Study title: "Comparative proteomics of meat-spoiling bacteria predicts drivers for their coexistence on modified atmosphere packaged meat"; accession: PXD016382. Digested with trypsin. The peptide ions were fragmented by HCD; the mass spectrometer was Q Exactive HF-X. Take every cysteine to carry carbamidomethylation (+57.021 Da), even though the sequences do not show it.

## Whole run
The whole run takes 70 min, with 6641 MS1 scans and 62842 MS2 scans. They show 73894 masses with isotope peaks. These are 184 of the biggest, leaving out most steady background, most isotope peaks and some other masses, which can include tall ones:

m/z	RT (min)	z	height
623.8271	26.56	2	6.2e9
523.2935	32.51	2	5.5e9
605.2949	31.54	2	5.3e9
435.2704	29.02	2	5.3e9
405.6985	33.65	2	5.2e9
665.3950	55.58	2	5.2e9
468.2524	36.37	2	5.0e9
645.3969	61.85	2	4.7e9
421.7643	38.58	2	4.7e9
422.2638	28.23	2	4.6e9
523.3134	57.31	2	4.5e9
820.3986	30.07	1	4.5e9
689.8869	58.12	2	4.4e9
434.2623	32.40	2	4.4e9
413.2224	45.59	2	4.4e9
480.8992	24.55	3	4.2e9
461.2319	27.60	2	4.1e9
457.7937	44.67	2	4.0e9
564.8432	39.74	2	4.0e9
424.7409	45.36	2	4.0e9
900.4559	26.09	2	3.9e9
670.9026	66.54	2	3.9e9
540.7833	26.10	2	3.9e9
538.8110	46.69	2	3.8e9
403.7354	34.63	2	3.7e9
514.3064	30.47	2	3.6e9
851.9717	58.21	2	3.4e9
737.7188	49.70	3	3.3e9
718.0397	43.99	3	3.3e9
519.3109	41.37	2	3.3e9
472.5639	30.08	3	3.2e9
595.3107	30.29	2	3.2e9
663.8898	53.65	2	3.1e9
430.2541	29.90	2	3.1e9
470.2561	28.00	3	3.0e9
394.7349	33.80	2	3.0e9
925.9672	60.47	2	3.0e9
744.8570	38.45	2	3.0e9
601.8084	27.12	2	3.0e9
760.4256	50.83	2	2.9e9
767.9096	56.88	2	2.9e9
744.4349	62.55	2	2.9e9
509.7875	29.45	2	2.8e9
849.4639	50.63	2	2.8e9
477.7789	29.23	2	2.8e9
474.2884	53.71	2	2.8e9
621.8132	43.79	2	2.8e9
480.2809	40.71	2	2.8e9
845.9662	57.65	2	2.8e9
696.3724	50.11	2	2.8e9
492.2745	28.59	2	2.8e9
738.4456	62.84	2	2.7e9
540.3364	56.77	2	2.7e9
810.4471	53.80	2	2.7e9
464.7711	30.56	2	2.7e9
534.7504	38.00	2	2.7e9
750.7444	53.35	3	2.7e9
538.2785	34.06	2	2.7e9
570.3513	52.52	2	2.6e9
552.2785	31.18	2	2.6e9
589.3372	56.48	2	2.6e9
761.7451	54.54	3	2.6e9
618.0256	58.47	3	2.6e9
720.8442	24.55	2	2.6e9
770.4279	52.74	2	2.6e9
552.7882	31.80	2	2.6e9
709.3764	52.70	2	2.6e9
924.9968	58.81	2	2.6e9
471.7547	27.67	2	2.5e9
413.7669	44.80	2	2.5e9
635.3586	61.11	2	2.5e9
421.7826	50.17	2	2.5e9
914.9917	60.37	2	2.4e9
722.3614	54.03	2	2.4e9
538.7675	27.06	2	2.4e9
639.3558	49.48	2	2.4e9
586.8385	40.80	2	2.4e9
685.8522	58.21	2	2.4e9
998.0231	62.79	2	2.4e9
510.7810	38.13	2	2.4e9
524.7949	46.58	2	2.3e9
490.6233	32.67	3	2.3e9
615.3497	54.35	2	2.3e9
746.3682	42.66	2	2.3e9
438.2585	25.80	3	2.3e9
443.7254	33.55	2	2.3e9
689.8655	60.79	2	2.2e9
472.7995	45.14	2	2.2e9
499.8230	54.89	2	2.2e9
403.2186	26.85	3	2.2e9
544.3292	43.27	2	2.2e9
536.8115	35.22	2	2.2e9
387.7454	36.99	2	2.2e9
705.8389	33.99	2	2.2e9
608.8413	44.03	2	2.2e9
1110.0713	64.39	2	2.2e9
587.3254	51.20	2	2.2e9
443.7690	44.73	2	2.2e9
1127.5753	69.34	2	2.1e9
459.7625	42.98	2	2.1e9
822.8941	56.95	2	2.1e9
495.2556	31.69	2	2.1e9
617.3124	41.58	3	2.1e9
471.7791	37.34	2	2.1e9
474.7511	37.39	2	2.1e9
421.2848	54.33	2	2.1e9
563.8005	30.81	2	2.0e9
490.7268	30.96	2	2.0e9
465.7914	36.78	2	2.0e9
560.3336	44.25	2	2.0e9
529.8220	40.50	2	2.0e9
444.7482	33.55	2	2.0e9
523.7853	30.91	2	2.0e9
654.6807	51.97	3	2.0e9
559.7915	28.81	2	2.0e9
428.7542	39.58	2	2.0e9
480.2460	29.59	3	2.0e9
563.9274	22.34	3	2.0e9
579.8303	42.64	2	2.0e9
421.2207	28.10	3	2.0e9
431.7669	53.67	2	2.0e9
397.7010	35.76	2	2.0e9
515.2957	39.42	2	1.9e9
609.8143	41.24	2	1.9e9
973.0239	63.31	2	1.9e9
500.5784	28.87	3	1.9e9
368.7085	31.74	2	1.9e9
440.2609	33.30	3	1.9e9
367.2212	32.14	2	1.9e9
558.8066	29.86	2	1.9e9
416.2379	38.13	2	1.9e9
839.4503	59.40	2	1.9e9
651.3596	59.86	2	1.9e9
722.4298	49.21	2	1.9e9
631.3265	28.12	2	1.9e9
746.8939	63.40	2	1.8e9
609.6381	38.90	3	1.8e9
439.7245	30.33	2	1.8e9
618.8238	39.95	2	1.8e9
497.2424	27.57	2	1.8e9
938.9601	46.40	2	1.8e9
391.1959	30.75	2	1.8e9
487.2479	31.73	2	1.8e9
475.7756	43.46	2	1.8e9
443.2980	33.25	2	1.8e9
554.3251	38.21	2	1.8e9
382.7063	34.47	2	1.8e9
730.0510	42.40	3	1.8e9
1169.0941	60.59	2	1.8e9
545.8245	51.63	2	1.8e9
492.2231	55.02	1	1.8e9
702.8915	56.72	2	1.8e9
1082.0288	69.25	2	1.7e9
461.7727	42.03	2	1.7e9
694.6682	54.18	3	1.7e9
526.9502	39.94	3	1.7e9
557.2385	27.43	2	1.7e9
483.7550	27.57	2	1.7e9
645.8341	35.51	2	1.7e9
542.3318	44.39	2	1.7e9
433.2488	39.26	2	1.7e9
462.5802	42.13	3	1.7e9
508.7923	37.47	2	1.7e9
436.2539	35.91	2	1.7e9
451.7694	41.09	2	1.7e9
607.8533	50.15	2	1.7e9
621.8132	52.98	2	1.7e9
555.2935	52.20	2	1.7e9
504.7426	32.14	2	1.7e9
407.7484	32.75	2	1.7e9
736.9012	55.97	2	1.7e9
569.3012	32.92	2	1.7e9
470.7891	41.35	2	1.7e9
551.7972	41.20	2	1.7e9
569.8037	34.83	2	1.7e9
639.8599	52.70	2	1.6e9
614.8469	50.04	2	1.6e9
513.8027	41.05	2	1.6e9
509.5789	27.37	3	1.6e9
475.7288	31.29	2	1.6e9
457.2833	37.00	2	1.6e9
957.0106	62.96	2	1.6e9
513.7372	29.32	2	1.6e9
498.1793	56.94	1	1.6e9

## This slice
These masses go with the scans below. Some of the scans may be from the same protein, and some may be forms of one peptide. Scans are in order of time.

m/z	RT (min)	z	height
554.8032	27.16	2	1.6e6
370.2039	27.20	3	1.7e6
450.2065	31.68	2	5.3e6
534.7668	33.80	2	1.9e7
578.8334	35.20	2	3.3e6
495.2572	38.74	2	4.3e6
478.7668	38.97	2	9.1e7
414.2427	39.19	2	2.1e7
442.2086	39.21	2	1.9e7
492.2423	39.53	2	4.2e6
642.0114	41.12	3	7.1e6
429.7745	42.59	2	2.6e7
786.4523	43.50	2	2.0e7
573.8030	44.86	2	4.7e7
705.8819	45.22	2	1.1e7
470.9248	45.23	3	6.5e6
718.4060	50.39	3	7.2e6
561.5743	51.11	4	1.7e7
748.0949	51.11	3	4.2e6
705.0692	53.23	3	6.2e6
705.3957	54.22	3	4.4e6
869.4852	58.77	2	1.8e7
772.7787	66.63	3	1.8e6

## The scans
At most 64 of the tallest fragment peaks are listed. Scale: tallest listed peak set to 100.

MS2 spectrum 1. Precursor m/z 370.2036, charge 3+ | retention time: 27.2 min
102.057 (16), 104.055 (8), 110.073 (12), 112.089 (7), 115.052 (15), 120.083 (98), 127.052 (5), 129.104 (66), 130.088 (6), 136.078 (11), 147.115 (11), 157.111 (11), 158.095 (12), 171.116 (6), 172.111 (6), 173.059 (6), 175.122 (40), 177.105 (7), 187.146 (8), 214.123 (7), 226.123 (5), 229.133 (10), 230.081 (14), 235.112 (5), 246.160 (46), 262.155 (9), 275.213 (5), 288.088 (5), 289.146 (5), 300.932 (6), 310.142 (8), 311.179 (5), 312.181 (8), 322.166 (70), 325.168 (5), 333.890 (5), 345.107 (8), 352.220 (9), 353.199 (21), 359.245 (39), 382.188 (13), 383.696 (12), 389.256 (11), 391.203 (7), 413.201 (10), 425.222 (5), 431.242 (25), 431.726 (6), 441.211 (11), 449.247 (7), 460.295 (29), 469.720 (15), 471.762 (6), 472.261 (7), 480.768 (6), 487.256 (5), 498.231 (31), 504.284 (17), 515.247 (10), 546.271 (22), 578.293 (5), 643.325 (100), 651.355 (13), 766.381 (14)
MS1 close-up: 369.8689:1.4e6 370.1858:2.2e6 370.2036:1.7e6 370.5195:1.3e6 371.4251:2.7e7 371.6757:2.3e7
Annotated peaks: 175.122: y1 +R, 246.160: y2 +A, 359.245: y3 +I, 460.295: y4 +T, 480.768: y8++, 391.203: b3 +FKD, 431.726: b7++, 157.111: y1-H2O, 158.095: y1-NH3, 229.133: y2-NH3, 471.762: y8-H2O++, 102.057: immonium E, 112.089: immonium R-NH3, 120.083: immonium F, 472.261: y8-H2O++ isotope
Matches:
1) FKDQETIAR with an M+1 precursor, probability 99%
Protein: Phosphatidylglycerol lysyltransferase (mprF, A0AAW9K2L6)

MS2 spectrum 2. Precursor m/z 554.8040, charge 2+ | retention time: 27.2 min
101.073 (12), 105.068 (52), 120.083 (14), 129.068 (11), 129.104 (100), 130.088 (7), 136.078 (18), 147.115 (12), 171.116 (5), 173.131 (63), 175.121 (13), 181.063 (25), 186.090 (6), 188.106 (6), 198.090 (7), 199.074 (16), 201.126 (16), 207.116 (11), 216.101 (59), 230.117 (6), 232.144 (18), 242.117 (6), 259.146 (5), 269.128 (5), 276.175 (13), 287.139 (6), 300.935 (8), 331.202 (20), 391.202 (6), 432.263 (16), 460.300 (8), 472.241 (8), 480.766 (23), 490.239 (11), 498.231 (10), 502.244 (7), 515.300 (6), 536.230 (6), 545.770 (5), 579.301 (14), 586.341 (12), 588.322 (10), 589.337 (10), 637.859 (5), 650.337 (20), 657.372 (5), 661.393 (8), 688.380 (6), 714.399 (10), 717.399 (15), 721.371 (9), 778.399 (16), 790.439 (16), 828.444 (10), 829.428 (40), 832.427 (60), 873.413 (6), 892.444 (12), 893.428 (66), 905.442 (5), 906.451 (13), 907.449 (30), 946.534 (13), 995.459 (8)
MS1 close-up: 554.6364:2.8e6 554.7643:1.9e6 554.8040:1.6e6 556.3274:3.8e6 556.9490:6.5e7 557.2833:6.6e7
Annotated peaks: 175.121: y1 +R, 589.337: y5, 717.399: y6 +Q, 832.427: y7 +D, 480.766: y8++ +K, 276.175: b2 +FK, 391.202: b3 +D, 259.146: b2-NH3, 101.073: immonium Q, 120.083: immonium F
Matches:
1) FKDQETIAR with an M+1 precursor, probability 99%
Protein: Phosphatidylglycerol lysyltransferase (mprF, A0AAW9K2L6)

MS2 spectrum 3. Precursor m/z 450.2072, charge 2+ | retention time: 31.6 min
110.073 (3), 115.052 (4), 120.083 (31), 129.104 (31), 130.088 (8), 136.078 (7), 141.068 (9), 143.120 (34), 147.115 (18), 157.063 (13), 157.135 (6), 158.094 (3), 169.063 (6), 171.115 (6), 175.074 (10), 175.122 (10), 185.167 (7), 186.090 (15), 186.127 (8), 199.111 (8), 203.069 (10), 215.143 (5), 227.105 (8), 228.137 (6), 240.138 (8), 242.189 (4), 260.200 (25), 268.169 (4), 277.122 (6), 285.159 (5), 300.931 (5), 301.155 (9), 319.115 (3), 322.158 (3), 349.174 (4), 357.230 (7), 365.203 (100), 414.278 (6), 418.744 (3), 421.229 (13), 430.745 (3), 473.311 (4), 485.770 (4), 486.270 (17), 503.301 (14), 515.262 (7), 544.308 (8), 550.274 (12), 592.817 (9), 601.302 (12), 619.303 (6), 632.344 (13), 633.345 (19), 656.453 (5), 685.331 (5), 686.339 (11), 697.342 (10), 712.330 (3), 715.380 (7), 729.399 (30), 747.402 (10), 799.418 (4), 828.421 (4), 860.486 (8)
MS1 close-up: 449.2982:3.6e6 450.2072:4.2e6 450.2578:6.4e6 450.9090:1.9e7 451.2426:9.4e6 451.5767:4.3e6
Annotated peaks: 175.122: y1 +R, 322.158: y2 +M[+15.9949], 421.229: y3 +V, 550.274: y4 +E, 697.342: y5 +F, 349.174: y5++, 203.069: b2 +SD, 158.094: y1-NH3, 357.230: y3-CH4SO, 633.345: y5-CH4SO, 175.074: a2, 120.083: immonium F
Matches:
1) SDFEVM[+15.9949]R, probability 99%
Protein: Glutamate dehydrogenase (gdhA, A0AAW9K6Q1)

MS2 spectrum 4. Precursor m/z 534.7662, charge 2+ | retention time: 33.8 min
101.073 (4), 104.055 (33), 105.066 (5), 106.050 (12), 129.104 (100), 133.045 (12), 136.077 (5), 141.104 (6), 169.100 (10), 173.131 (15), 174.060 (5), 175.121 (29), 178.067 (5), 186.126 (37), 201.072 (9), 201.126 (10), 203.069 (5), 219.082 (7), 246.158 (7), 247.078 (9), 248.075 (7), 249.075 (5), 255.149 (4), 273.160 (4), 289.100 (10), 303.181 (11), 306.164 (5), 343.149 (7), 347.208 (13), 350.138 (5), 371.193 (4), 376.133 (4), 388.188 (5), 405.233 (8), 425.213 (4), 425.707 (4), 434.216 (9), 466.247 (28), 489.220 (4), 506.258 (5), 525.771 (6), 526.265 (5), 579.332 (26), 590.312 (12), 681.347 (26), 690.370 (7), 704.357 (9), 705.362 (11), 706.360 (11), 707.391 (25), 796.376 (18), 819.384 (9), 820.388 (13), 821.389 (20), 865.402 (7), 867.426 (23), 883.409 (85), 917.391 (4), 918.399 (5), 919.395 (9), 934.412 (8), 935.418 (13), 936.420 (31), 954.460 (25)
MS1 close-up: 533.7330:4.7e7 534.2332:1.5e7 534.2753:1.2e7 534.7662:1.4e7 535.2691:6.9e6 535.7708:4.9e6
Annotated peaks: 175.121: y1 +R, 306.164: y2 +M, 405.233: y3 +V, 681.347: y5 +FE, 796.376: y6 +D, 883.409: y7 +S, 506.258: y8++ +K, 186.126: b2 +GK, 273.160: b3 +S, 388.188: b4 +D, 865.402: y7-H2O, 169.100: b2-NH3, 255.149: b3-H2O, 350.138: int. SDF, 104.055: immonium M
Matches:
1) GKSDFEVMR, probability 99%
Protein: Glutamate dehydrogenase (gdhA, A0AAW9K6Q1)
Further peaks fit a co-eluting peptide: LSCQLYQR, charge 2, m/z 534.27; its peaks: 201.126: b2, 303.181: y2, 466.247: y3, 489.220: b4, 579.332: y4, 707.391: y5, 867.426: y6, 954.460: y7

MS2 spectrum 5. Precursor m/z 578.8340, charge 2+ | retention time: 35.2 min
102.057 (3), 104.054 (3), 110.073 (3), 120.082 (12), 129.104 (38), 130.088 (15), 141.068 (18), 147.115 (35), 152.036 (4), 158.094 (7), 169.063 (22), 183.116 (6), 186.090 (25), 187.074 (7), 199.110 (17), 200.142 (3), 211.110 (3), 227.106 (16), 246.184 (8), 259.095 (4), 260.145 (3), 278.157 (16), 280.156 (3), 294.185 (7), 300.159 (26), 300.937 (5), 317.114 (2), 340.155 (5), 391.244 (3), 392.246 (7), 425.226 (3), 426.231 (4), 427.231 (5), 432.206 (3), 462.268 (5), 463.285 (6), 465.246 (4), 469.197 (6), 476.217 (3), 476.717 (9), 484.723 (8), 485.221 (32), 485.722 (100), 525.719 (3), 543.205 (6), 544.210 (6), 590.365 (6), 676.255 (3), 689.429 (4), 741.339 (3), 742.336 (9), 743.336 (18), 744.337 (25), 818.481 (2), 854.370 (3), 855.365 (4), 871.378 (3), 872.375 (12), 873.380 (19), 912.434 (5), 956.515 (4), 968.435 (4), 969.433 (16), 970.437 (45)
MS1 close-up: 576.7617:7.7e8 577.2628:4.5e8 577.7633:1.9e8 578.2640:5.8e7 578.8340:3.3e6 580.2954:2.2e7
Annotated peaks: none made
Matches: none found

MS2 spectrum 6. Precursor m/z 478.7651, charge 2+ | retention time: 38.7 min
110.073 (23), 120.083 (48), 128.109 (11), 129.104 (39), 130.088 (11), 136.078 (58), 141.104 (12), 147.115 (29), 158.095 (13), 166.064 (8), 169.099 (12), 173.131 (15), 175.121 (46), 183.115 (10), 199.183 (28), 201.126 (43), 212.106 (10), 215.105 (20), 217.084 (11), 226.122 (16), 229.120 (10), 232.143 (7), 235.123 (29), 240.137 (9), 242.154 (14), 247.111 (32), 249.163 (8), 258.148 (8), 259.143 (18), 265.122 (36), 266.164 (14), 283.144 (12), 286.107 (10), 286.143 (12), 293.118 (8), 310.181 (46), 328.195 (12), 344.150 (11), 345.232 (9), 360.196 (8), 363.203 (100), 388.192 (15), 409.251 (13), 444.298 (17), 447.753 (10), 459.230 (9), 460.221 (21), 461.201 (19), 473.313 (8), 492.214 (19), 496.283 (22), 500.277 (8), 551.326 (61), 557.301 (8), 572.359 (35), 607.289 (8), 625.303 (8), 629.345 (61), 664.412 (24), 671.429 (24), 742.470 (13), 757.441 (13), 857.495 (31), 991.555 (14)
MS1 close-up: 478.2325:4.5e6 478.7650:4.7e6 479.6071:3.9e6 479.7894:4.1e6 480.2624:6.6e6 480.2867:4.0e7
Annotated peaks: 147.115: y1 +K, 310.181: y2 +Y, 409.251: y3 +V, 551.326: y5 +AA, 664.412: y6 +I, 293.118: b2 +EY, 129.104: y1-H2O, 130.088: y1-NH3, 388.192: b3-H2O, 459.230: b4-H2O, 265.122: a2, 242.154: int. AAV, 136.078: immonium Y
Matches:
1) EYIAAVYK, probability 85%
2) another sequence or form, probability 15%
Protein: Glutamate dehydrogenase (gdhA, A0AAW9K6Q1)
Further peaks fit a co-eluting peptide: VNAVQVIGR, charge 2, m/z 478.29; its peaks: 175.121: y1, 232.143: y2, 345.232: y3, 444.298: y4, 572.359: y5, 671.429: y6, 742.470: y7

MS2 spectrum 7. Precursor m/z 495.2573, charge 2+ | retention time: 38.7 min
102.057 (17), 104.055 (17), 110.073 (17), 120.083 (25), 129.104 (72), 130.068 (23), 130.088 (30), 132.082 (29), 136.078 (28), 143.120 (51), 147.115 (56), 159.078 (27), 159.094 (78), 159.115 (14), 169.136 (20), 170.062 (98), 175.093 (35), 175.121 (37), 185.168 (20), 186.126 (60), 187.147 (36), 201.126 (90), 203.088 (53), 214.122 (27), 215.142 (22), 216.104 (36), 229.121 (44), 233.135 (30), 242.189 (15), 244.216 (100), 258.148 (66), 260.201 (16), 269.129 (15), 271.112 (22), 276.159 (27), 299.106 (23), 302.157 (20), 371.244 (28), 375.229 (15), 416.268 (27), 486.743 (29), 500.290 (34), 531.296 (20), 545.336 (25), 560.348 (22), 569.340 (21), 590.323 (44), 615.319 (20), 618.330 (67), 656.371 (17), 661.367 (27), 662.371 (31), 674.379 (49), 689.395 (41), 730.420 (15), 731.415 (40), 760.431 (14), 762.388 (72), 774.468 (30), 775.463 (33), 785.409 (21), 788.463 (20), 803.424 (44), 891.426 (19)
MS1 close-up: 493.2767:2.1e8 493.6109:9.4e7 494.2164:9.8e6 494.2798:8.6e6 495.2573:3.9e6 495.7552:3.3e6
Annotated peaks: 147.115: y1 +K, 276.159: y2 +E, 375.229: y3 +V, 545.336: y5 +GL, 674.379: y6 +E, 803.424: y7 +E, 129.104: y1-H2O, 130.088: y1-NH3, 258.148: y2-H2O, 656.371: y6-H2O, 785.409: y7-H2O, 486.743: precursor-NH3++, 102.057: immonium E, 159.094: immonium W
Matches:
1) WEEGLVEK, probability 99%
Protein: Phosphatidylglycerol lysyltransferase (mprF, A0AAW9K2L6)
Further peaks fit a co-eluting peptide: VEFDEPVR, charge 2, m/z 495.76; its peaks: 175.121: y1, 229.121: b2, 371.244: y3, 500.290: y4, 615.319: y5, 762.388: y6, 891.426: y7

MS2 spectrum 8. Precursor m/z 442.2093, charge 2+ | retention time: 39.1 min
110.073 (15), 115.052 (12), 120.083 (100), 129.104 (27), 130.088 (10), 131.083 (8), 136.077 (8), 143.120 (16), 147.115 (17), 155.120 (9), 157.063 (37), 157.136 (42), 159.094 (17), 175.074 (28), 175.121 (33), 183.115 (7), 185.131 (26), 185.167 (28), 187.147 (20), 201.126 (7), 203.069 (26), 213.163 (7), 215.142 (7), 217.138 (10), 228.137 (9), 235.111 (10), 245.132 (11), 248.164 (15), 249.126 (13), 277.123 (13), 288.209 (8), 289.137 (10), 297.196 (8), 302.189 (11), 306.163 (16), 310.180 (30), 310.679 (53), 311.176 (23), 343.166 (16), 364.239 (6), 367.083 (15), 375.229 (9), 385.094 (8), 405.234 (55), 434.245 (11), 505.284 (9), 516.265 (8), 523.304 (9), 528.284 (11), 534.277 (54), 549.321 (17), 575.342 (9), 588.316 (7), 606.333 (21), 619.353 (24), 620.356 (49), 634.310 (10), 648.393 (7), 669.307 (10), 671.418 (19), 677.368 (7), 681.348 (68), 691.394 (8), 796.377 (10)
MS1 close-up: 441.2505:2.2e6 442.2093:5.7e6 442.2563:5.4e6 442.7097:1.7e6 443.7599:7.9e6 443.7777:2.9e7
Compared with scan 3, this peptide measures about 16.00 Da lighter. Shared peaks include that scan's b2 and y1. Shifted by that mass: that scan's y2 to 306.163, y3 to 405.234, y4 to 534.277, y5 to 681.348.
Annotated peaks: 175.121: y1 +R, 306.163: y2 +M, 405.234: y3 +V, 534.277: y4 +E, 681.348: y5 +F, 796.377: y6 +D, 203.069: b2 +SD, 289.137: y2-NH3, 516.265: y4-H2O, 175.074: a2, 120.083: immonium F
Matches:
1) SDFEVMR, probability 99%
Protein: Glutamate dehydrogenase (gdhA, A0AAW9K6Q1)
Further peaks fit a co-eluting peptide: LLHGQVATAWTK, charge 3, m/z 442.26; its peaks: 147.115: y1, 248.164: y2, 364.239: b3, 434.245: y3, 505.284: y4, 549.321: b5, 606.333: y5, 648.393: b6, 677.368: y6

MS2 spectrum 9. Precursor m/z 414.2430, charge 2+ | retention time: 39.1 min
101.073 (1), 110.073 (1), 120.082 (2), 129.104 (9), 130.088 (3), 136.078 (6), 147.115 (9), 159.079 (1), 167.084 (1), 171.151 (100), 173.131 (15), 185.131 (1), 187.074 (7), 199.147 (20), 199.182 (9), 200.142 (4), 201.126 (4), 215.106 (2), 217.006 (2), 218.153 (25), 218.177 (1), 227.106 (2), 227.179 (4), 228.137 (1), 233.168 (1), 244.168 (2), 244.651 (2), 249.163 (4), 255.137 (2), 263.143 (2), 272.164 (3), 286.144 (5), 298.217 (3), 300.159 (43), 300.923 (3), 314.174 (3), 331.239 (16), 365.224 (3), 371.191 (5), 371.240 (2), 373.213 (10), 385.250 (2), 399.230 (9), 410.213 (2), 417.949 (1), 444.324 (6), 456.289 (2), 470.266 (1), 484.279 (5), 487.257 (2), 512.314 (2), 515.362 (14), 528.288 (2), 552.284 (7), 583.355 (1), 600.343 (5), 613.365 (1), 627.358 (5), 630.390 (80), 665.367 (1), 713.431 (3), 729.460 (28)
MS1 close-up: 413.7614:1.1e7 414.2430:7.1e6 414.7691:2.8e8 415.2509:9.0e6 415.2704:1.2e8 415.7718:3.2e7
Annotated peaks: 147.115: y1 +K, 218.153: y2 +A, 365.224: y3 +F, 528.288: y4 +Y, 627.358: y5 +V, 201.126: b2 +TV, 129.104: y1-H2O, 130.088: y1-NH3, 200.142: y2-H2O, 173.131: a2, 120.082: immonium F, 136.078: immonium Y
Matches:
1) TVVYFAK, probability 90%
Protein: Heavy metal translocating P-type ATPase (RAK27_07840, A0AAW9JYJ9)
Further peaks fit a co-eluting peptide: VVDALIAK, charge 2, m/z 414.77; its peaks: 199.147: b2, 314.174: b3, 331.239: y3, 444.324: y4, 515.362: y5, 630.390: y6, 729.460: y7

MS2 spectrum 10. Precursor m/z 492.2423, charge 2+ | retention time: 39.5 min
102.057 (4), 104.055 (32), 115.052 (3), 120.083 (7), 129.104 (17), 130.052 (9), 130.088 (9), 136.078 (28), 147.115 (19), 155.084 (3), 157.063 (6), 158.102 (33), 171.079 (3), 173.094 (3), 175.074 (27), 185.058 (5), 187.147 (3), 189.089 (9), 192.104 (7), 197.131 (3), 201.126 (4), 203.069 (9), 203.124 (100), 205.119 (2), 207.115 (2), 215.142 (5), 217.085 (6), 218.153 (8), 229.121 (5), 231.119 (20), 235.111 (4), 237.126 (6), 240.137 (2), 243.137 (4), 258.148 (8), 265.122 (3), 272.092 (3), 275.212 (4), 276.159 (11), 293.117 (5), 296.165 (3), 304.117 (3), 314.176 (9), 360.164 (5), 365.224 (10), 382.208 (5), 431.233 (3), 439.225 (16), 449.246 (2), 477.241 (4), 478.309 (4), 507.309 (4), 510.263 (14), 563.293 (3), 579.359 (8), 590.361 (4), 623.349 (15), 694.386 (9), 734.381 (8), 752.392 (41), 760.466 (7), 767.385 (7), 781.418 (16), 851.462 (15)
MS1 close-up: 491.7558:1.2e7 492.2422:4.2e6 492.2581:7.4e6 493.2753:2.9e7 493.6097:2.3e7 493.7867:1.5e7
Annotated peaks: 147.115: y1 +K, 218.153: y2 +A, 365.224: y3 +F, 478.309: y4 +L, 579.359: y5 +T, 694.386: y6 +D, 781.418: y7 +S, 203.069: b2 +DS, 129.104: y1-H2O, 130.088: y1-NH3, 201.126: y2-NH3, 382.208: y7-H2O++, 185.058: b2-H2O, 272.092: b3-H2O, 175.074: a2, 304.117: int. SDT, 477.241: int. DTLF, 120.083: immonium F
Matches:
1) DSSDTLFAK, probability 99%
Protein: Heavy metal translocating P-type ATPase (RAK27_07840, A0AAW9JYJ9)
Further peaks fit a co-eluting peptide: MVELAYEK, charge 2, m/z 491.76; its peaks: 231.119: b2, 276.159: y2, 360.164: b3, 439.225: y3, 510.263: y4, 623.349: y5, 752.392: y6, 851.462: y7

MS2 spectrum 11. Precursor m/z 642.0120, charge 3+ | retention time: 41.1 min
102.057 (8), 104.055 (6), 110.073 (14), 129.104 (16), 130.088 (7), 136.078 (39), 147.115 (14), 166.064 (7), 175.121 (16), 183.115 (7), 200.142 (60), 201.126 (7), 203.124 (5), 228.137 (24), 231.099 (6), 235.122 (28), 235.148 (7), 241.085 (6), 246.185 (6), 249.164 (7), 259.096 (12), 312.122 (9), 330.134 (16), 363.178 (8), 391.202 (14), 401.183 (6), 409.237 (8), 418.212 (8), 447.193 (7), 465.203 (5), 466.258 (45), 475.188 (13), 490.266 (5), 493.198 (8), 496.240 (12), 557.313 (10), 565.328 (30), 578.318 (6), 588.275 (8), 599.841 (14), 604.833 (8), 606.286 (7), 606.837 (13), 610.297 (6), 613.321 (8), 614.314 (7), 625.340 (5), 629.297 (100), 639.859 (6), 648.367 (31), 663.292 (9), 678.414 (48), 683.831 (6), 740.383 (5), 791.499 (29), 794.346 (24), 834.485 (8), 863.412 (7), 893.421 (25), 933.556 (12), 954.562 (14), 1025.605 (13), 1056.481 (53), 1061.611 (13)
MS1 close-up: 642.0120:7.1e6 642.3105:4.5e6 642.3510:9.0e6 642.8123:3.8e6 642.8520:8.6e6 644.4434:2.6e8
Annotated peaks: 147.115: y1 +K, 246.185: y2 +V, 834.485: y7, 933.556: y8 +V, 1061.611: y9 +Q, 599.841: y10++ +H, 648.367: y11++ +P, 629.297: b5, 863.412: b7 +PH, 496.240: b8++ +Q, 610.297: b10++ +VE, 683.831: b11++ +F, 129.104: y1-H2O, 130.088: y1-NH3, 639.859: y11-NH3++, 201.126: a2, 401.183: int. ERD, 102.057: immonium E, 110.073: immonium H
Matches:
1) VEERDPHQVEFLQAVK, probability 99%
Protein: Glutamate dehydrogenase (gdhA, A0AAW9K6Q1)
Further peaks fit a co-eluting peptide: EEAYILVGPHR, charge 2, m/z 642.35; its peaks: 175.121: y1, 259.096: b2, 330.134: b3, 409.237: y3, 466.258: y4, 493.198: b4, 565.328: y5, 606.286: b5, 678.414: y6, 791.499: y7, 954.562: y8, 1025.605: y9

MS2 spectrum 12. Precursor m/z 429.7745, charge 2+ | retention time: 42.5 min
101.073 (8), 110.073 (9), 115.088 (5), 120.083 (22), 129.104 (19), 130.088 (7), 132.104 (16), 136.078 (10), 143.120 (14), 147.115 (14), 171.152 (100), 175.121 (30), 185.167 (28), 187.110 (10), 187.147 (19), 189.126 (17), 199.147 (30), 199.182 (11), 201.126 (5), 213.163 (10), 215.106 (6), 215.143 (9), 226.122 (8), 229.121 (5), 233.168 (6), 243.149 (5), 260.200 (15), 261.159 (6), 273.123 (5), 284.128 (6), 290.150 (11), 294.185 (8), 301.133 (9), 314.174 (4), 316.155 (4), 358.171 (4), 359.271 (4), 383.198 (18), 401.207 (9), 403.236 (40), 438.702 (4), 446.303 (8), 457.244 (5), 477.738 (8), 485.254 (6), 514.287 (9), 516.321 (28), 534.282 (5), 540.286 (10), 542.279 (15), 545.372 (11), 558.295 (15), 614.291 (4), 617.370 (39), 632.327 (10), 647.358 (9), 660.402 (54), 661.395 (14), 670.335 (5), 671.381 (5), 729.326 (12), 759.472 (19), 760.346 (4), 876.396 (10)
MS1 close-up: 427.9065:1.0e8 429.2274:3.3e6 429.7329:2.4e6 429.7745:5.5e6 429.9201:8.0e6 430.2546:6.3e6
Annotated peaks: 147.115: y1 +K, 260.200: y2 +L, 359.271: y3 +V, 446.303: y4 +S, 545.372: y5 +V, 660.402: y6 +D, 759.472: y7 +V, 199.147: b2 +VV, 314.174: b3 +D, 129.104: y1-H2O, 130.088: y1-NH3, 215.143: y4-NH3++, 171.152: a2, 401.207: int. VDVS
Matches:
1) VVDVSVLK, probability 99%
Protein: Heavy metal translocating P-type ATPase (RAK27_07840, A0AAW9JYJ9)
Further peaks fit a co-eluting peptide: NKDVTITLIDR, charge 3, m/z 429.92; its peaks: 175.121: y1, 243.149: b2, 290.150: y2, 403.236: y3, 457.244: b4, 516.321: y4, 558.295: b5, 617.370: y5, 671.381: b6

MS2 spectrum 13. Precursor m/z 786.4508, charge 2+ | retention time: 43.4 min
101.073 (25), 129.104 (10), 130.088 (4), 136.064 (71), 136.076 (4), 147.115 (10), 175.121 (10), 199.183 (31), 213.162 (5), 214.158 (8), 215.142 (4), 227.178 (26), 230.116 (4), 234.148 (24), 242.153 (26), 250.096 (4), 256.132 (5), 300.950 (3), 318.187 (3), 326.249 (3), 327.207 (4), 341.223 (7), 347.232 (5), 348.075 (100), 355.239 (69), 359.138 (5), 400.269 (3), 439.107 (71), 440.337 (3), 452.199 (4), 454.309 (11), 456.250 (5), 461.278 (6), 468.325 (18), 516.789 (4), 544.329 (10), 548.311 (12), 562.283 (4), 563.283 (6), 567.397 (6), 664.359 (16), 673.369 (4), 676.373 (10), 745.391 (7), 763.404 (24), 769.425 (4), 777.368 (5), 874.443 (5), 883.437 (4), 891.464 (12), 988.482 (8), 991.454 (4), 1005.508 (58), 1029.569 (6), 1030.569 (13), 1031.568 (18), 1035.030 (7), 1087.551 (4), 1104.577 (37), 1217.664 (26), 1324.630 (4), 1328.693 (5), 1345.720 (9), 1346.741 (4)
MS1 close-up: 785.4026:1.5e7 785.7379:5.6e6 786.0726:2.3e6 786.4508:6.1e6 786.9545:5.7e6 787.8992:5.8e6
Annotated peaks: 147.115: y1 +K, 234.148: y2 +S, 347.232: y3 +L, 461.278: y4 +N, 548.311: y5 +S, 676.373: y6 +Q, 763.404: y7 +S, 891.464: y8 +Q, 1005.508: y9 +N, 1104.577: y10 +V, 1217.664: y11 +L, 1345.720: y12 +Q, 673.369: y12++, 227.178: b2 +IL, 355.239: b3 +Q, 468.325: b4 +L, 567.397: b5 +V, 129.104: y1-H2O, 130.088: y1-NH3, 745.391: y7-H2O, 874.443: y8-NH3, 988.482: y9-NH3, 1087.551: y10-NH3, 1328.693: y12-NH3, 664.359: y12-H2O++, 199.183: a2, 213.162: int. LV, 214.158: int. LQ-CO, 242.153: int. LQ, 327.207: int. LVN, 341.223: int. QLV, 454.309: int. LQLV, 101.073: immonium Q
Matches:
1) ILQLVNQSQSNLSK, probability 99%
Protein: Heavy metal translocating P-type ATPase (RAK27_07840, A0AAW9JYJ9)

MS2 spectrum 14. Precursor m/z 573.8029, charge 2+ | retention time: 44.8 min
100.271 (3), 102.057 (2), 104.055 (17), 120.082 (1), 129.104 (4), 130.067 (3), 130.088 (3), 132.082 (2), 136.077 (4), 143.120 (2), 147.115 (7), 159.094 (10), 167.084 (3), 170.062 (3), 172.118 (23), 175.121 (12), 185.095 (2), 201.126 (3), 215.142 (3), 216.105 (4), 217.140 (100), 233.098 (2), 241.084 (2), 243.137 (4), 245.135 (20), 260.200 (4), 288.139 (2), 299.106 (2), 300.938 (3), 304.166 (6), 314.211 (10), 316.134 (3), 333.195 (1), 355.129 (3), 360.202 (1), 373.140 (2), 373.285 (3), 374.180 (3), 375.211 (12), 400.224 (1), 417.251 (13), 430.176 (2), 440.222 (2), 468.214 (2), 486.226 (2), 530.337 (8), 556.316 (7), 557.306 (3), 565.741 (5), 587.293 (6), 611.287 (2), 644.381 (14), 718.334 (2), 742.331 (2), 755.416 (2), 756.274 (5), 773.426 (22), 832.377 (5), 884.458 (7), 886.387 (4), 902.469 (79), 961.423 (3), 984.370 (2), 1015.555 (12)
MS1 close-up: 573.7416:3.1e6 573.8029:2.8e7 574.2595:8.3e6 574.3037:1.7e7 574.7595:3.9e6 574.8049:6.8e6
Annotated peaks: 175.121: y1 +R, 304.166: y2 +E, 417.251: y3 +L, 530.337: y4 +I, 644.381: y5 +N, 773.426: y6 +E, 902.469: y7 +E, 1015.555: y8 +I, 245.135: b2 +MI, 374.180: b3 +E, 400.224: y3-NH3, 755.416: y6-H2O, 884.458: y7-H2O, 217.140: a2, 215.142: int. IE-CO, 243.137: int. IE, 355.129: int. EEN-H2O, 373.140: int. EEN, 486.226: int. IEEN, 102.057: immonium E, 104.055: immonium M
Matches:
1) MIEENILER, probability 99%
Protein: Glutamate dehydrogenase (gdhA, A0AAW9K6Q1)
Further peaks fit a co-eluting peptide: WENMPDPMK, charge 2, m/z 574.26; its peaks: 147.115: y1, 316.134: b2, 375.211: y3, 430.176: b3, 587.293: y5, 718.334: y6, 832.377: y7, 961.423: y8

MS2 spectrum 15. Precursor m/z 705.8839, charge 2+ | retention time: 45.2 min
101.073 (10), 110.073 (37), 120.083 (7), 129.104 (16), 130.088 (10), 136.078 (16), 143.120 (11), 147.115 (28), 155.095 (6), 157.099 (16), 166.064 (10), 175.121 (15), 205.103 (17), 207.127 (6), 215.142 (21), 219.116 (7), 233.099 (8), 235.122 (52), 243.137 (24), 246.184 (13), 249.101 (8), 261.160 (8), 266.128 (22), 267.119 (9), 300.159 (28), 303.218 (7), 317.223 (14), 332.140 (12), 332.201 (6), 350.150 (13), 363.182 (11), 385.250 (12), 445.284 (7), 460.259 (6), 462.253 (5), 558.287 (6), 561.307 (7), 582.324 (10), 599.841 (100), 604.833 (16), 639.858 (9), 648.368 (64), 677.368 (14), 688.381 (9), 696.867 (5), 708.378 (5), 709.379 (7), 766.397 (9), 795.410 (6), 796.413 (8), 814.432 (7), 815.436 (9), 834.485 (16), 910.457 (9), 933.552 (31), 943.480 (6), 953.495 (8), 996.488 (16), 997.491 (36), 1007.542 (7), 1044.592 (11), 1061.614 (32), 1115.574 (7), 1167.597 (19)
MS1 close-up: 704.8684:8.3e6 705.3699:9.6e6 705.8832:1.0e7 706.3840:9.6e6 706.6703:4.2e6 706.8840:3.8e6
Relative to scan 11, the neutral mass is about 513.26 Da lighter. Recurring here: scan 11's y1, y2, y7, y8, y9, y10++ and y11++. Moved by the same mass: scan 11's b7 to 350.150 (b3 here).
Annotated peaks: 147.115: y1 +K, 246.184: y2 +V, 317.223: y3 +A, 445.284: y4 +Q, 834.485: y7 +EFL, 933.552: y8 +V, 1061.614: y9 +Q, 599.841: y10++ +H, 648.368: y11++ +P, 350.150: b3 +DPH, 129.104: y1-H2O, 130.088: y1-NH3, 1044.592: y9-NH3, 639.858: y11-NH3++, 332.140: b3-H2O, 207.127: int. PH-CO, 235.122: int. PH, 266.128: int. HQ, 363.182: int. PHQ, 462.253: int. PHQV, 101.073: immonium Q, 110.073: immonium H, 120.083: immonium F
Matches:
1) DPHQVEFLQAVK, probability 99%
Protein: Glutamate dehydrogenase (gdhA, A0AAW9K6Q1)
Further peaks fit a co-eluting peptide: LEGISNSFTGVER, charge 2, m/z 704.86; its peaks: 175.121: y1, 243.137: b2, 300.159: b3, 460.259: y4, 561.307: y5, 708.378: y6, 795.410: y7, 996.488: y9

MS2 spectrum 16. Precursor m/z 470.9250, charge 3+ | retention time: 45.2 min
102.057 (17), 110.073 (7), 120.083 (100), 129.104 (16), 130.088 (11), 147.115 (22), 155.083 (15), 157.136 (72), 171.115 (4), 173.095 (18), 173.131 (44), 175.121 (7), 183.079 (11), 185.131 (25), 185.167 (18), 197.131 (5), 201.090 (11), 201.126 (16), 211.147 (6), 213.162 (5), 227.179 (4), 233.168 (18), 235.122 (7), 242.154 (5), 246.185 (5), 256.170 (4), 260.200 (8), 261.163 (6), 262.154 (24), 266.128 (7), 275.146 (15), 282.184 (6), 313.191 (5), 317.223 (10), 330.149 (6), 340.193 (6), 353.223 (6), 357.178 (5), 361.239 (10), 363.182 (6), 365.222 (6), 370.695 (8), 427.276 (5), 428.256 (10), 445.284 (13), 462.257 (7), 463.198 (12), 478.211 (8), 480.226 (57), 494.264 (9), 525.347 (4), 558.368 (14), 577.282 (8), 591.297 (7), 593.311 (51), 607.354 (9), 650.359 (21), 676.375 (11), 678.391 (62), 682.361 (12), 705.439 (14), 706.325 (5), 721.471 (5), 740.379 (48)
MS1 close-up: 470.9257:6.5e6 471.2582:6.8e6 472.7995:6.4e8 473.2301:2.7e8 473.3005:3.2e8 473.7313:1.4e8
Same neutral mass as scan 15, in a different charge state and at about the same time. Recurring here: that scan's y1, y2, y3 and y4.
Annotated peaks: 147.115: y1 +K, 246.185: y2 +V, 317.223: y3 +A, 445.284: y4 +Q, 558.368: y5 +L, 705.439: y6 +F, 353.223: y6++, 478.211: b4, 577.282: b5 +V, 706.325: b6 +E, 129.104: y1-H2O, 130.088: y1-NH3, 428.256: y4-NH3, 313.191: int. LQA, 363.182: int. PHQ, 591.297: int. PHQVE, 102.057: immonium E, 110.073: immonium H, 120.083: immonium F
Matches:
1) DPHQVEFLQAVK, probability 99%
Protein: Glutamate dehydrogenase (gdhA, A0AAW9K6Q1)

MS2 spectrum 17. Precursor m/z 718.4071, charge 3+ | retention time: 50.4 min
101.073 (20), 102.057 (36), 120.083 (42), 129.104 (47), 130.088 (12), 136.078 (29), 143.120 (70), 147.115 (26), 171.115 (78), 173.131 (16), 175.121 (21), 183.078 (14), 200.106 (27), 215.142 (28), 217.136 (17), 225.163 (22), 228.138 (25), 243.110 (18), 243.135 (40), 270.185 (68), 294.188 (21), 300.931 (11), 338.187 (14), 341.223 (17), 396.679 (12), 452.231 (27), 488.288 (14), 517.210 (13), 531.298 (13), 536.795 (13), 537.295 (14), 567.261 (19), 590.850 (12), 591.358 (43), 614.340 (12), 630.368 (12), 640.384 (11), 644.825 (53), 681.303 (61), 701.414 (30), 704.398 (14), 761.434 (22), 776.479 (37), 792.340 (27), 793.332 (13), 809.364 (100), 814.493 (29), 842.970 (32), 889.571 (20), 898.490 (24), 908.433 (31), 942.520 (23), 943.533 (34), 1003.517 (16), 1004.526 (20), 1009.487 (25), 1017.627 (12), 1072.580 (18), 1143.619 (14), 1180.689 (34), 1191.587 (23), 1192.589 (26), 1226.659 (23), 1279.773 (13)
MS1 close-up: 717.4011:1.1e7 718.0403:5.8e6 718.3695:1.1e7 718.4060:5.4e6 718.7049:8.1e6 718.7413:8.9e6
Annotated peaks: 147.115: y1 +K, 294.188: y2 +F, 591.358: y5 +PTV, 776.479: y7 +GK, 889.571: y8 +I, 1017.627: y9 +Q, 1180.689: y10 +Y, 590.850: y10++, 640.384: y11++ +V, 761.434: y14++ +NGA, 842.970: y15++ +Y, 942.520: y17++ +AQ, 171.115: b2 +GL, 270.185: b3 +V, 341.223: b4 +A, 129.104: y1-H2O, 130.088: y1-NH3, 898.490: y16-NH3++, 614.340: b6-H2O, 143.120: a2, 228.138: int. GAV, 101.073: immonium Q, 120.083: immonium F, 136.078: immonium Y
Matches:
1) GLVAQYNGAVYQIGKPTVFK, probability 99%
Protein: Heavy metal translocating P-type ATPase (RAK27_07840, A0AAW9JYJ9)
Further peaks fit a co-eluting peptide: KPYVVNIEEATVQNDNYR, charge 3, m/z 718.04; its peaks: 175.121: y1, 338.187: y2, 452.231: y3, 567.261: y4, 681.303: y5, 809.364: y6, 814.493: b7, 908.433: y7, 943.533: b8, 1009.487: y8, 1072.580: b9, 1143.619: b10

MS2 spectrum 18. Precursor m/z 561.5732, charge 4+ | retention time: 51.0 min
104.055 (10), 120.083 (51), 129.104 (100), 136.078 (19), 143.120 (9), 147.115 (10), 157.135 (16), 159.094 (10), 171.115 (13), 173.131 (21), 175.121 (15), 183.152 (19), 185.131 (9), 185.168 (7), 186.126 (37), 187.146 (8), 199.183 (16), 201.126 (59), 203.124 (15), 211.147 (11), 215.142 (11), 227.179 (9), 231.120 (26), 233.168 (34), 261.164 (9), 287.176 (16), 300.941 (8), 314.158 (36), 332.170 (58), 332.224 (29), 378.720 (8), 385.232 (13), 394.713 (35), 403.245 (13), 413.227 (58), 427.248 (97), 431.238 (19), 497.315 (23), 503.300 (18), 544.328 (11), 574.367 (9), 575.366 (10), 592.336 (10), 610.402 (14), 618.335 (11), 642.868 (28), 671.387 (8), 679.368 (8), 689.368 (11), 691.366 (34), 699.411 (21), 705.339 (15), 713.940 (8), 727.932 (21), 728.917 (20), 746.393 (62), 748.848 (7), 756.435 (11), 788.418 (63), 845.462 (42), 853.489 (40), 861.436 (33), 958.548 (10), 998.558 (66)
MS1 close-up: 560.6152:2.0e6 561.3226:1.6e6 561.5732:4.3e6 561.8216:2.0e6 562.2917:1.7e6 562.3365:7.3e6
Annotated peaks: 175.121: y1 +R, 503.300: y5, 691.366: y7 +MG, 788.418: y8 +P, 394.713: y8++, 998.558: y10 +PI, 592.336: y12++ +GK, 642.868: y13++ +T, 699.411: y14++ +L, 618.335: b6, 689.368: b7 +A, 746.393: b8 +G, 845.462: b9 +V, 958.548: b10 +L, 671.387: b14++, 727.932: b15++ +I, 287.176: int. TGK, 104.055: immonium M, 120.083: immonium F
Matches:
1) KLN[+0.9840]GFGAGVLTGKPIPMGGSLAR with an M+1 precursor, probability 90%
Protein: Glutamate dehydrogenase (gdhA, A0AAW9K6Q1)

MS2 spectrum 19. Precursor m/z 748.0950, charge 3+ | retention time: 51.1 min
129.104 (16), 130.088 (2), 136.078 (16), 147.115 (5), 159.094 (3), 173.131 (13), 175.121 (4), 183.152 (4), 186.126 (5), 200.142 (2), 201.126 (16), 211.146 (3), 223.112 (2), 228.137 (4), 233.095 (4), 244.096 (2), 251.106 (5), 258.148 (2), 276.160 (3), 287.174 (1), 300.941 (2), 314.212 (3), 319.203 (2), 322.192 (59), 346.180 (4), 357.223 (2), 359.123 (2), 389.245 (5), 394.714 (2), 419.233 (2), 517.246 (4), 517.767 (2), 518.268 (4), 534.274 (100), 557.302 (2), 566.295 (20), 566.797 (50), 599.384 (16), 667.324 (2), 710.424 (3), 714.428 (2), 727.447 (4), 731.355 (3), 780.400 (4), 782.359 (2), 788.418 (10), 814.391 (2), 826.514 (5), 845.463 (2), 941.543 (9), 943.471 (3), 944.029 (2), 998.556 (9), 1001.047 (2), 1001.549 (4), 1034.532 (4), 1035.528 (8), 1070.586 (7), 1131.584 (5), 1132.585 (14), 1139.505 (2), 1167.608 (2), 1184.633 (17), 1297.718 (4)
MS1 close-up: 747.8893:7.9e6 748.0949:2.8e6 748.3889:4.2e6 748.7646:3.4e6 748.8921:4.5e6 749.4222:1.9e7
Annotated peaks: 175.121: y1 +R, 788.418: y8, 394.714: y8++, 998.556: y10 +PI, 1001.047: y21++, 845.463: b9
Matches:
1) KLN[+0.9840]GFGAGVLTGKPIPMGGSLAR, probability 50%
2) another sequence or form, probability 50%
Protein: Glutamate dehydrogenase (gdhA, A0AAW9K6Q1), if the peptide is right

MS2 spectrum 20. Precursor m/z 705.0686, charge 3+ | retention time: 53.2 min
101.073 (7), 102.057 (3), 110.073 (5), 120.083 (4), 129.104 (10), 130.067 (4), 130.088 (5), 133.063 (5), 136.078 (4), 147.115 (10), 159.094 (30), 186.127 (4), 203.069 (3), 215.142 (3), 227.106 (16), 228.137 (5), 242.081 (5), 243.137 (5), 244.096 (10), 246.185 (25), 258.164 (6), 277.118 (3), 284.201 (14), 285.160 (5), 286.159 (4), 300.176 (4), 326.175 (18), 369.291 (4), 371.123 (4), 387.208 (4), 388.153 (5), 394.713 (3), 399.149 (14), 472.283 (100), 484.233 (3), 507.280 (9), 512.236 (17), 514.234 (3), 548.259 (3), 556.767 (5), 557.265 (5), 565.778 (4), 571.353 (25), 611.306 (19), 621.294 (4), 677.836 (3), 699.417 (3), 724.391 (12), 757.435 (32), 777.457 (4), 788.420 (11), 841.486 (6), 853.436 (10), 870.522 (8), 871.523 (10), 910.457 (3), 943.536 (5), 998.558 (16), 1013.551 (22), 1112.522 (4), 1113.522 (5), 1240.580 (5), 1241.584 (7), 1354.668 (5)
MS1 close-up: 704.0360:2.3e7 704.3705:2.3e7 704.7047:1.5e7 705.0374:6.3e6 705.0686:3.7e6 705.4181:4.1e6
Annotated peaks: 788.420: y8, 394.713: y8++, 998.558: y10 +PI, 699.417: y14++, 777.457: y16++ +GV, 841.486: y18++ +GA, 943.536: y20++ +GF, 228.137: b2 +LN, 285.160: b3 +G, 120.083: immonium F
Matches:
1) LNGFGAGVLTGKPIPMGGSLAR, probability 90%
Protein: Glutamate dehydrogenase (gdhA, A0AAW9K6Q1)
Further peaks fit a co-eluting peptide: TCHIVLEGSDQLWVPEVK, charge 3, m/z 704.03; its peaks: 147.115: y1, 246.185: y2, 399.149: b3, 472.283: y4, 512.236: b4, 571.353: y5, 611.306: b5, 724.391: b6, 757.435: y6, 853.436: b7, 870.522: y7, 910.457: b8, 1112.522: b10, 1240.580: b11

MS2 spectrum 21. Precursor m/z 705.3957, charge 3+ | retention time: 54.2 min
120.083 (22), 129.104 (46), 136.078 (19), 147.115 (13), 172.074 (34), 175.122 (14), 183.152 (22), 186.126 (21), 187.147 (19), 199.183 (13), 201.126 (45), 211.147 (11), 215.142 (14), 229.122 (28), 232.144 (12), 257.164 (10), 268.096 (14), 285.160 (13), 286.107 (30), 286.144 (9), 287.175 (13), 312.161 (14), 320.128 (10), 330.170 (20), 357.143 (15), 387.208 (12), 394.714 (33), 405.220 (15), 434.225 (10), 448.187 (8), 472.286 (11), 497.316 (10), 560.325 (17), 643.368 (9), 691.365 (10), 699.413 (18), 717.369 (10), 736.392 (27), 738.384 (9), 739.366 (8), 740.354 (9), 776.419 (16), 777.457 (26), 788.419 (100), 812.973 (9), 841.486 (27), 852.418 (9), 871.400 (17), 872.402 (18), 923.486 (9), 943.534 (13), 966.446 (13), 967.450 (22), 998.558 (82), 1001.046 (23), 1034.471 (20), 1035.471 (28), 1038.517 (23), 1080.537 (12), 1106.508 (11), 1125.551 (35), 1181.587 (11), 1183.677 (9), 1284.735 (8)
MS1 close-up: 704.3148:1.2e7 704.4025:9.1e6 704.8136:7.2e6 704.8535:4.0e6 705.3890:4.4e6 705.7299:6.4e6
Relative to scan 20, this peptide measures about 0.98 Da heavier. Shared peaks include scan 20's y8, y8++, y10, y14++, y16++, y18++ and y20++. Shifted by that mass: scan 20's b2 to 229.122, b3 to 286.144.
Annotated peaks: 175.122: y1 +R, 560.325: y6, 691.365: y7 +M, 788.419: y8 +P, 394.714: y8++, 998.558: y10 +PI, 1183.677: y12 +GK, 1284.735: y13 +T, 699.413: y14++ +L, 777.457: y16++ +GV, 812.973: y17++ +A, 841.486: y18++ +G, 943.534: y20++ +GF, 1001.046: y21++ +N[+0.9840], 229.122: b2 +LN[+0.9840], 286.144: b3 +G, 717.369: b8, 201.126: a2, 183.152: int. PI-CO, 186.126: int. GK, 187.147: int. LT-CO, 211.147: int. PI, 215.142: int. LT, 285.160: int. GAGV, 287.175: int. TGK, 320.128: int. N[+0.9840]GF, 120.083: immonium F
Matches:
1) LN[+0.9840]GFGAGVLTGKPIPMGGSLAR, probability 99%
Protein: Glutamate dehydrogenase (gdhA, A0AAW9K6Q1)

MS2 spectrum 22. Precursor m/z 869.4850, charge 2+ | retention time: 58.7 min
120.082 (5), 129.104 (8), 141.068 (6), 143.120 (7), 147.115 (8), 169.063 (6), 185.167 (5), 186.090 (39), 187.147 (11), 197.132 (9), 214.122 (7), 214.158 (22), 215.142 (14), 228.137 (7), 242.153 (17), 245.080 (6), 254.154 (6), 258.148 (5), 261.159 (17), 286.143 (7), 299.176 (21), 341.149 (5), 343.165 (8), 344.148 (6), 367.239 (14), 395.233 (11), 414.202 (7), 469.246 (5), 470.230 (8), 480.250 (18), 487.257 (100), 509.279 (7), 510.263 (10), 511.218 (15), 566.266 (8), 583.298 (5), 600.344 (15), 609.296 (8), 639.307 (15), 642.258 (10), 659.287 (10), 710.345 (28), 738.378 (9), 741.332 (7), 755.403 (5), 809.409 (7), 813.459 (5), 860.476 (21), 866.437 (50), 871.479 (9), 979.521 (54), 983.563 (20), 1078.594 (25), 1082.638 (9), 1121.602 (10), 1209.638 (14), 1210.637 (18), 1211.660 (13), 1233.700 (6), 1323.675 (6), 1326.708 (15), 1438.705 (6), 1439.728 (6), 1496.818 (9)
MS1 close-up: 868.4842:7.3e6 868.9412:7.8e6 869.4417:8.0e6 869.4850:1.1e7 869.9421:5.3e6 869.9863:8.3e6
Annotated peaks: 147.115: y1 +K, 261.159: y2 +N, 487.257: y4 +PE, 600.344: y5 +L, 813.459: y7 +NV, 983.563: y9 +IG, 1082.638: y10 +V, 1326.708: y12 +DE, 1496.818: y14 +GI, 242.153: b2 +QL, 299.176: b3 +G, 755.403: b7, 129.104: y1-H2O, 469.246: y4-H2O, 470.230: y4-NH3, 395.233: b4-NH3, 509.279: b5-H2O, 510.263: b5-NH3, 639.307: b6-NH3, 738.378: b7-NH3, 1121.602: b11-NH3, 1233.700: b12-H2O, 214.158: a2, 860.476: precursor-H2O++, 214.122: int. NV, 245.080: int. DE, 286.143: int. GID, 341.149: int. PEN, 344.148: int. DEV
Matches:
1) QLGIDEVIGNVLPENK, probability 99%
Protein: Heavy metal translocating P-type ATPase (RAK27_07840, A0AAW9JYJ9)

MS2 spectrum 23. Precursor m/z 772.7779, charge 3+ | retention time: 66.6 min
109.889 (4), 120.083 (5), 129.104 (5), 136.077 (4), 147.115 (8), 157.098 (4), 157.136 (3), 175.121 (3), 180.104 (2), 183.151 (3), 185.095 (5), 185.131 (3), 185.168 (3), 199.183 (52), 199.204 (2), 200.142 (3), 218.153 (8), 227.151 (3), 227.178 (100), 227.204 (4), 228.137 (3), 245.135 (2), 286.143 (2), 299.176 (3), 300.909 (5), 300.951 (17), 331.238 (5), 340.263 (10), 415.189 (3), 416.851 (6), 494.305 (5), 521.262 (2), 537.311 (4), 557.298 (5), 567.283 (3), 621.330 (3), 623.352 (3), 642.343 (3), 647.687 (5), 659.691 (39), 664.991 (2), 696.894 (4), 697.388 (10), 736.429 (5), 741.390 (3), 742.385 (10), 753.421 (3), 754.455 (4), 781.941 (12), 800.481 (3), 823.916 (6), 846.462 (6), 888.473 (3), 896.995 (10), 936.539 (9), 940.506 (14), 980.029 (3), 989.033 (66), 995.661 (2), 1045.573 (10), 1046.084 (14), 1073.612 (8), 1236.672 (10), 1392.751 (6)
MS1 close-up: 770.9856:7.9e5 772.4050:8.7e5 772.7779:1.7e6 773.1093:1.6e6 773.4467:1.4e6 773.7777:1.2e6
Annotated peaks: 147.115: y1 +K, 218.153: y2 +A, 331.238: y3 +L, 494.305: y4 +Y, 623.352: y5 +E, 736.429: y6 +I, 936.539: y8 +SI, 1073.612: y9 +H, 537.311: y9++, 1236.672: y10 +Y, 1392.751: y12 +GV, 696.894: y12++, 753.421: y13++ +L, 781.941: y14++ +G, 846.462: y15++ +E, 896.995: y16++ +T, 940.506: y17++ +S, 989.033: y18++ +P, 659.691: y18+++, 1045.573: y19++ +L, 697.388: y19+++, 227.178: b2 +LL, 340.263: b3 +L, 129.104: y1-H2O, 200.142: y2-H2O, 888.473: y16-NH3++, 980.029: y18-H2O++, 199.183: a2, 157.098: int. GV, 157.136: int. LA-CO, 185.095: int. PS, 185.131: int. LA, 228.137: int. GLG, 286.143: int. PST, 415.189: int. PSTE, 136.077: immonium Y
Matches:
1) LLLPSTEGLGVYHSIIEYLAK, probability 99%
Protein: LysR family transcriptional regulator (RAK27_04155, A0AAW9K0E9)

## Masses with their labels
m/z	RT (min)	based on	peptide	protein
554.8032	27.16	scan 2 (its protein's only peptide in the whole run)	FKDQETIAR with an M+1 precursor	mprF (rests on one peptide)
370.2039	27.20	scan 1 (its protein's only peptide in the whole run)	FKDQETIAR with an M+1 precursor	mprF (rests on one peptide)
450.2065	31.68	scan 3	SDFEVM[+15.9949]R	gdhA
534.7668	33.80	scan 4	GKSDFEVMR	gdhA
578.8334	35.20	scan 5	unknown	-
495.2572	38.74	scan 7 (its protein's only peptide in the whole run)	WEEGLVEK	mprF (rests on one peptide)
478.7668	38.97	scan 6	EYIAAVYK	gdhA
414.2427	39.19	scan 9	TVVYFAK	Heavy metal translocating P-type ATPase (A0AAW9JYJ9)
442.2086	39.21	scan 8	SDFEVMR	gdhA
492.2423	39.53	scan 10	DSSDTLFAK	Heavy metal translocating P-type ATPase (A0AAW9JYJ9)
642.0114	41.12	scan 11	VEERDPHQVEFLQAVK	gdhA
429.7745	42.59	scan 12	VVDVSVLK	Heavy metal translocating P-type ATPase (A0AAW9JYJ9)
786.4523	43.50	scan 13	ILQLVNQSQSNLSK	Heavy metal translocating P-type ATPase (A0AAW9JYJ9)
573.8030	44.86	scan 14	MIEENILER	gdhA
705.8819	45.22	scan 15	DPHQVEFLQAVK	gdhA
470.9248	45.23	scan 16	DPHQVEFLQAVK	gdhA
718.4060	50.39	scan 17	GLVAQYNGAVYQIGKPTVFK	Heavy metal translocating P-type ATPase (A0AAW9JYJ9)
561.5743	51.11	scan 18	KLN[+0.9840]GFGAGVLTGKPIPMGGSLAR with an M+1 precursor	gdhA
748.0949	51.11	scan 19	KLN[+0.9840]GFGAGVLTGKPIPMGGSLAR (uncertain)	gdhA, if the peptide is right
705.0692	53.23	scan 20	LNGFGAGVLTGKPIPMGGSLAR	gdhA
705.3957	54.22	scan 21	LN[+0.9840]GFGAGVLTGKPIPMGGSLAR	gdhA
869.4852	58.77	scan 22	QLGIDEVIGNVLPENK	Heavy metal translocating P-type ATPase (A0AAW9JYJ9)
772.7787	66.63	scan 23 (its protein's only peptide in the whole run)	LLLPSTEGLGVYHSIIEYLAK	LysR family transcriptional regulator (A0AAW9K0E9) (rests on one peptide)

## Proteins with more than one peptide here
- Scans 1, 2 and 7: 2 peptides of Phosphatidylglycerol lysyltransferase (mprF, A0AAW9K2L6). These scans cover residues 195-211 of its 339 residues.
- Scans 3, 4, 6, 8, 11, 14, 15, 16, 18, 20 and 21: 8 peptides of Glutamate dehydrogenase (gdhA, A0AAW9K6Q1). These scans cover residues 6-13, 15-30, 46-54, 138-146 and 186-208 of its 448 residues. Scan 19 may belong here too.
- Scans 9, 10, 12, 13, 17 and 22: 6 peptides of Heavy metal translocating P-type ATPase (RAK27_07840, A0AAW9JYJ9). These scans cover residues 161-168, 232-254, 417-436, 455-461 and 510-525 of its 649 residues.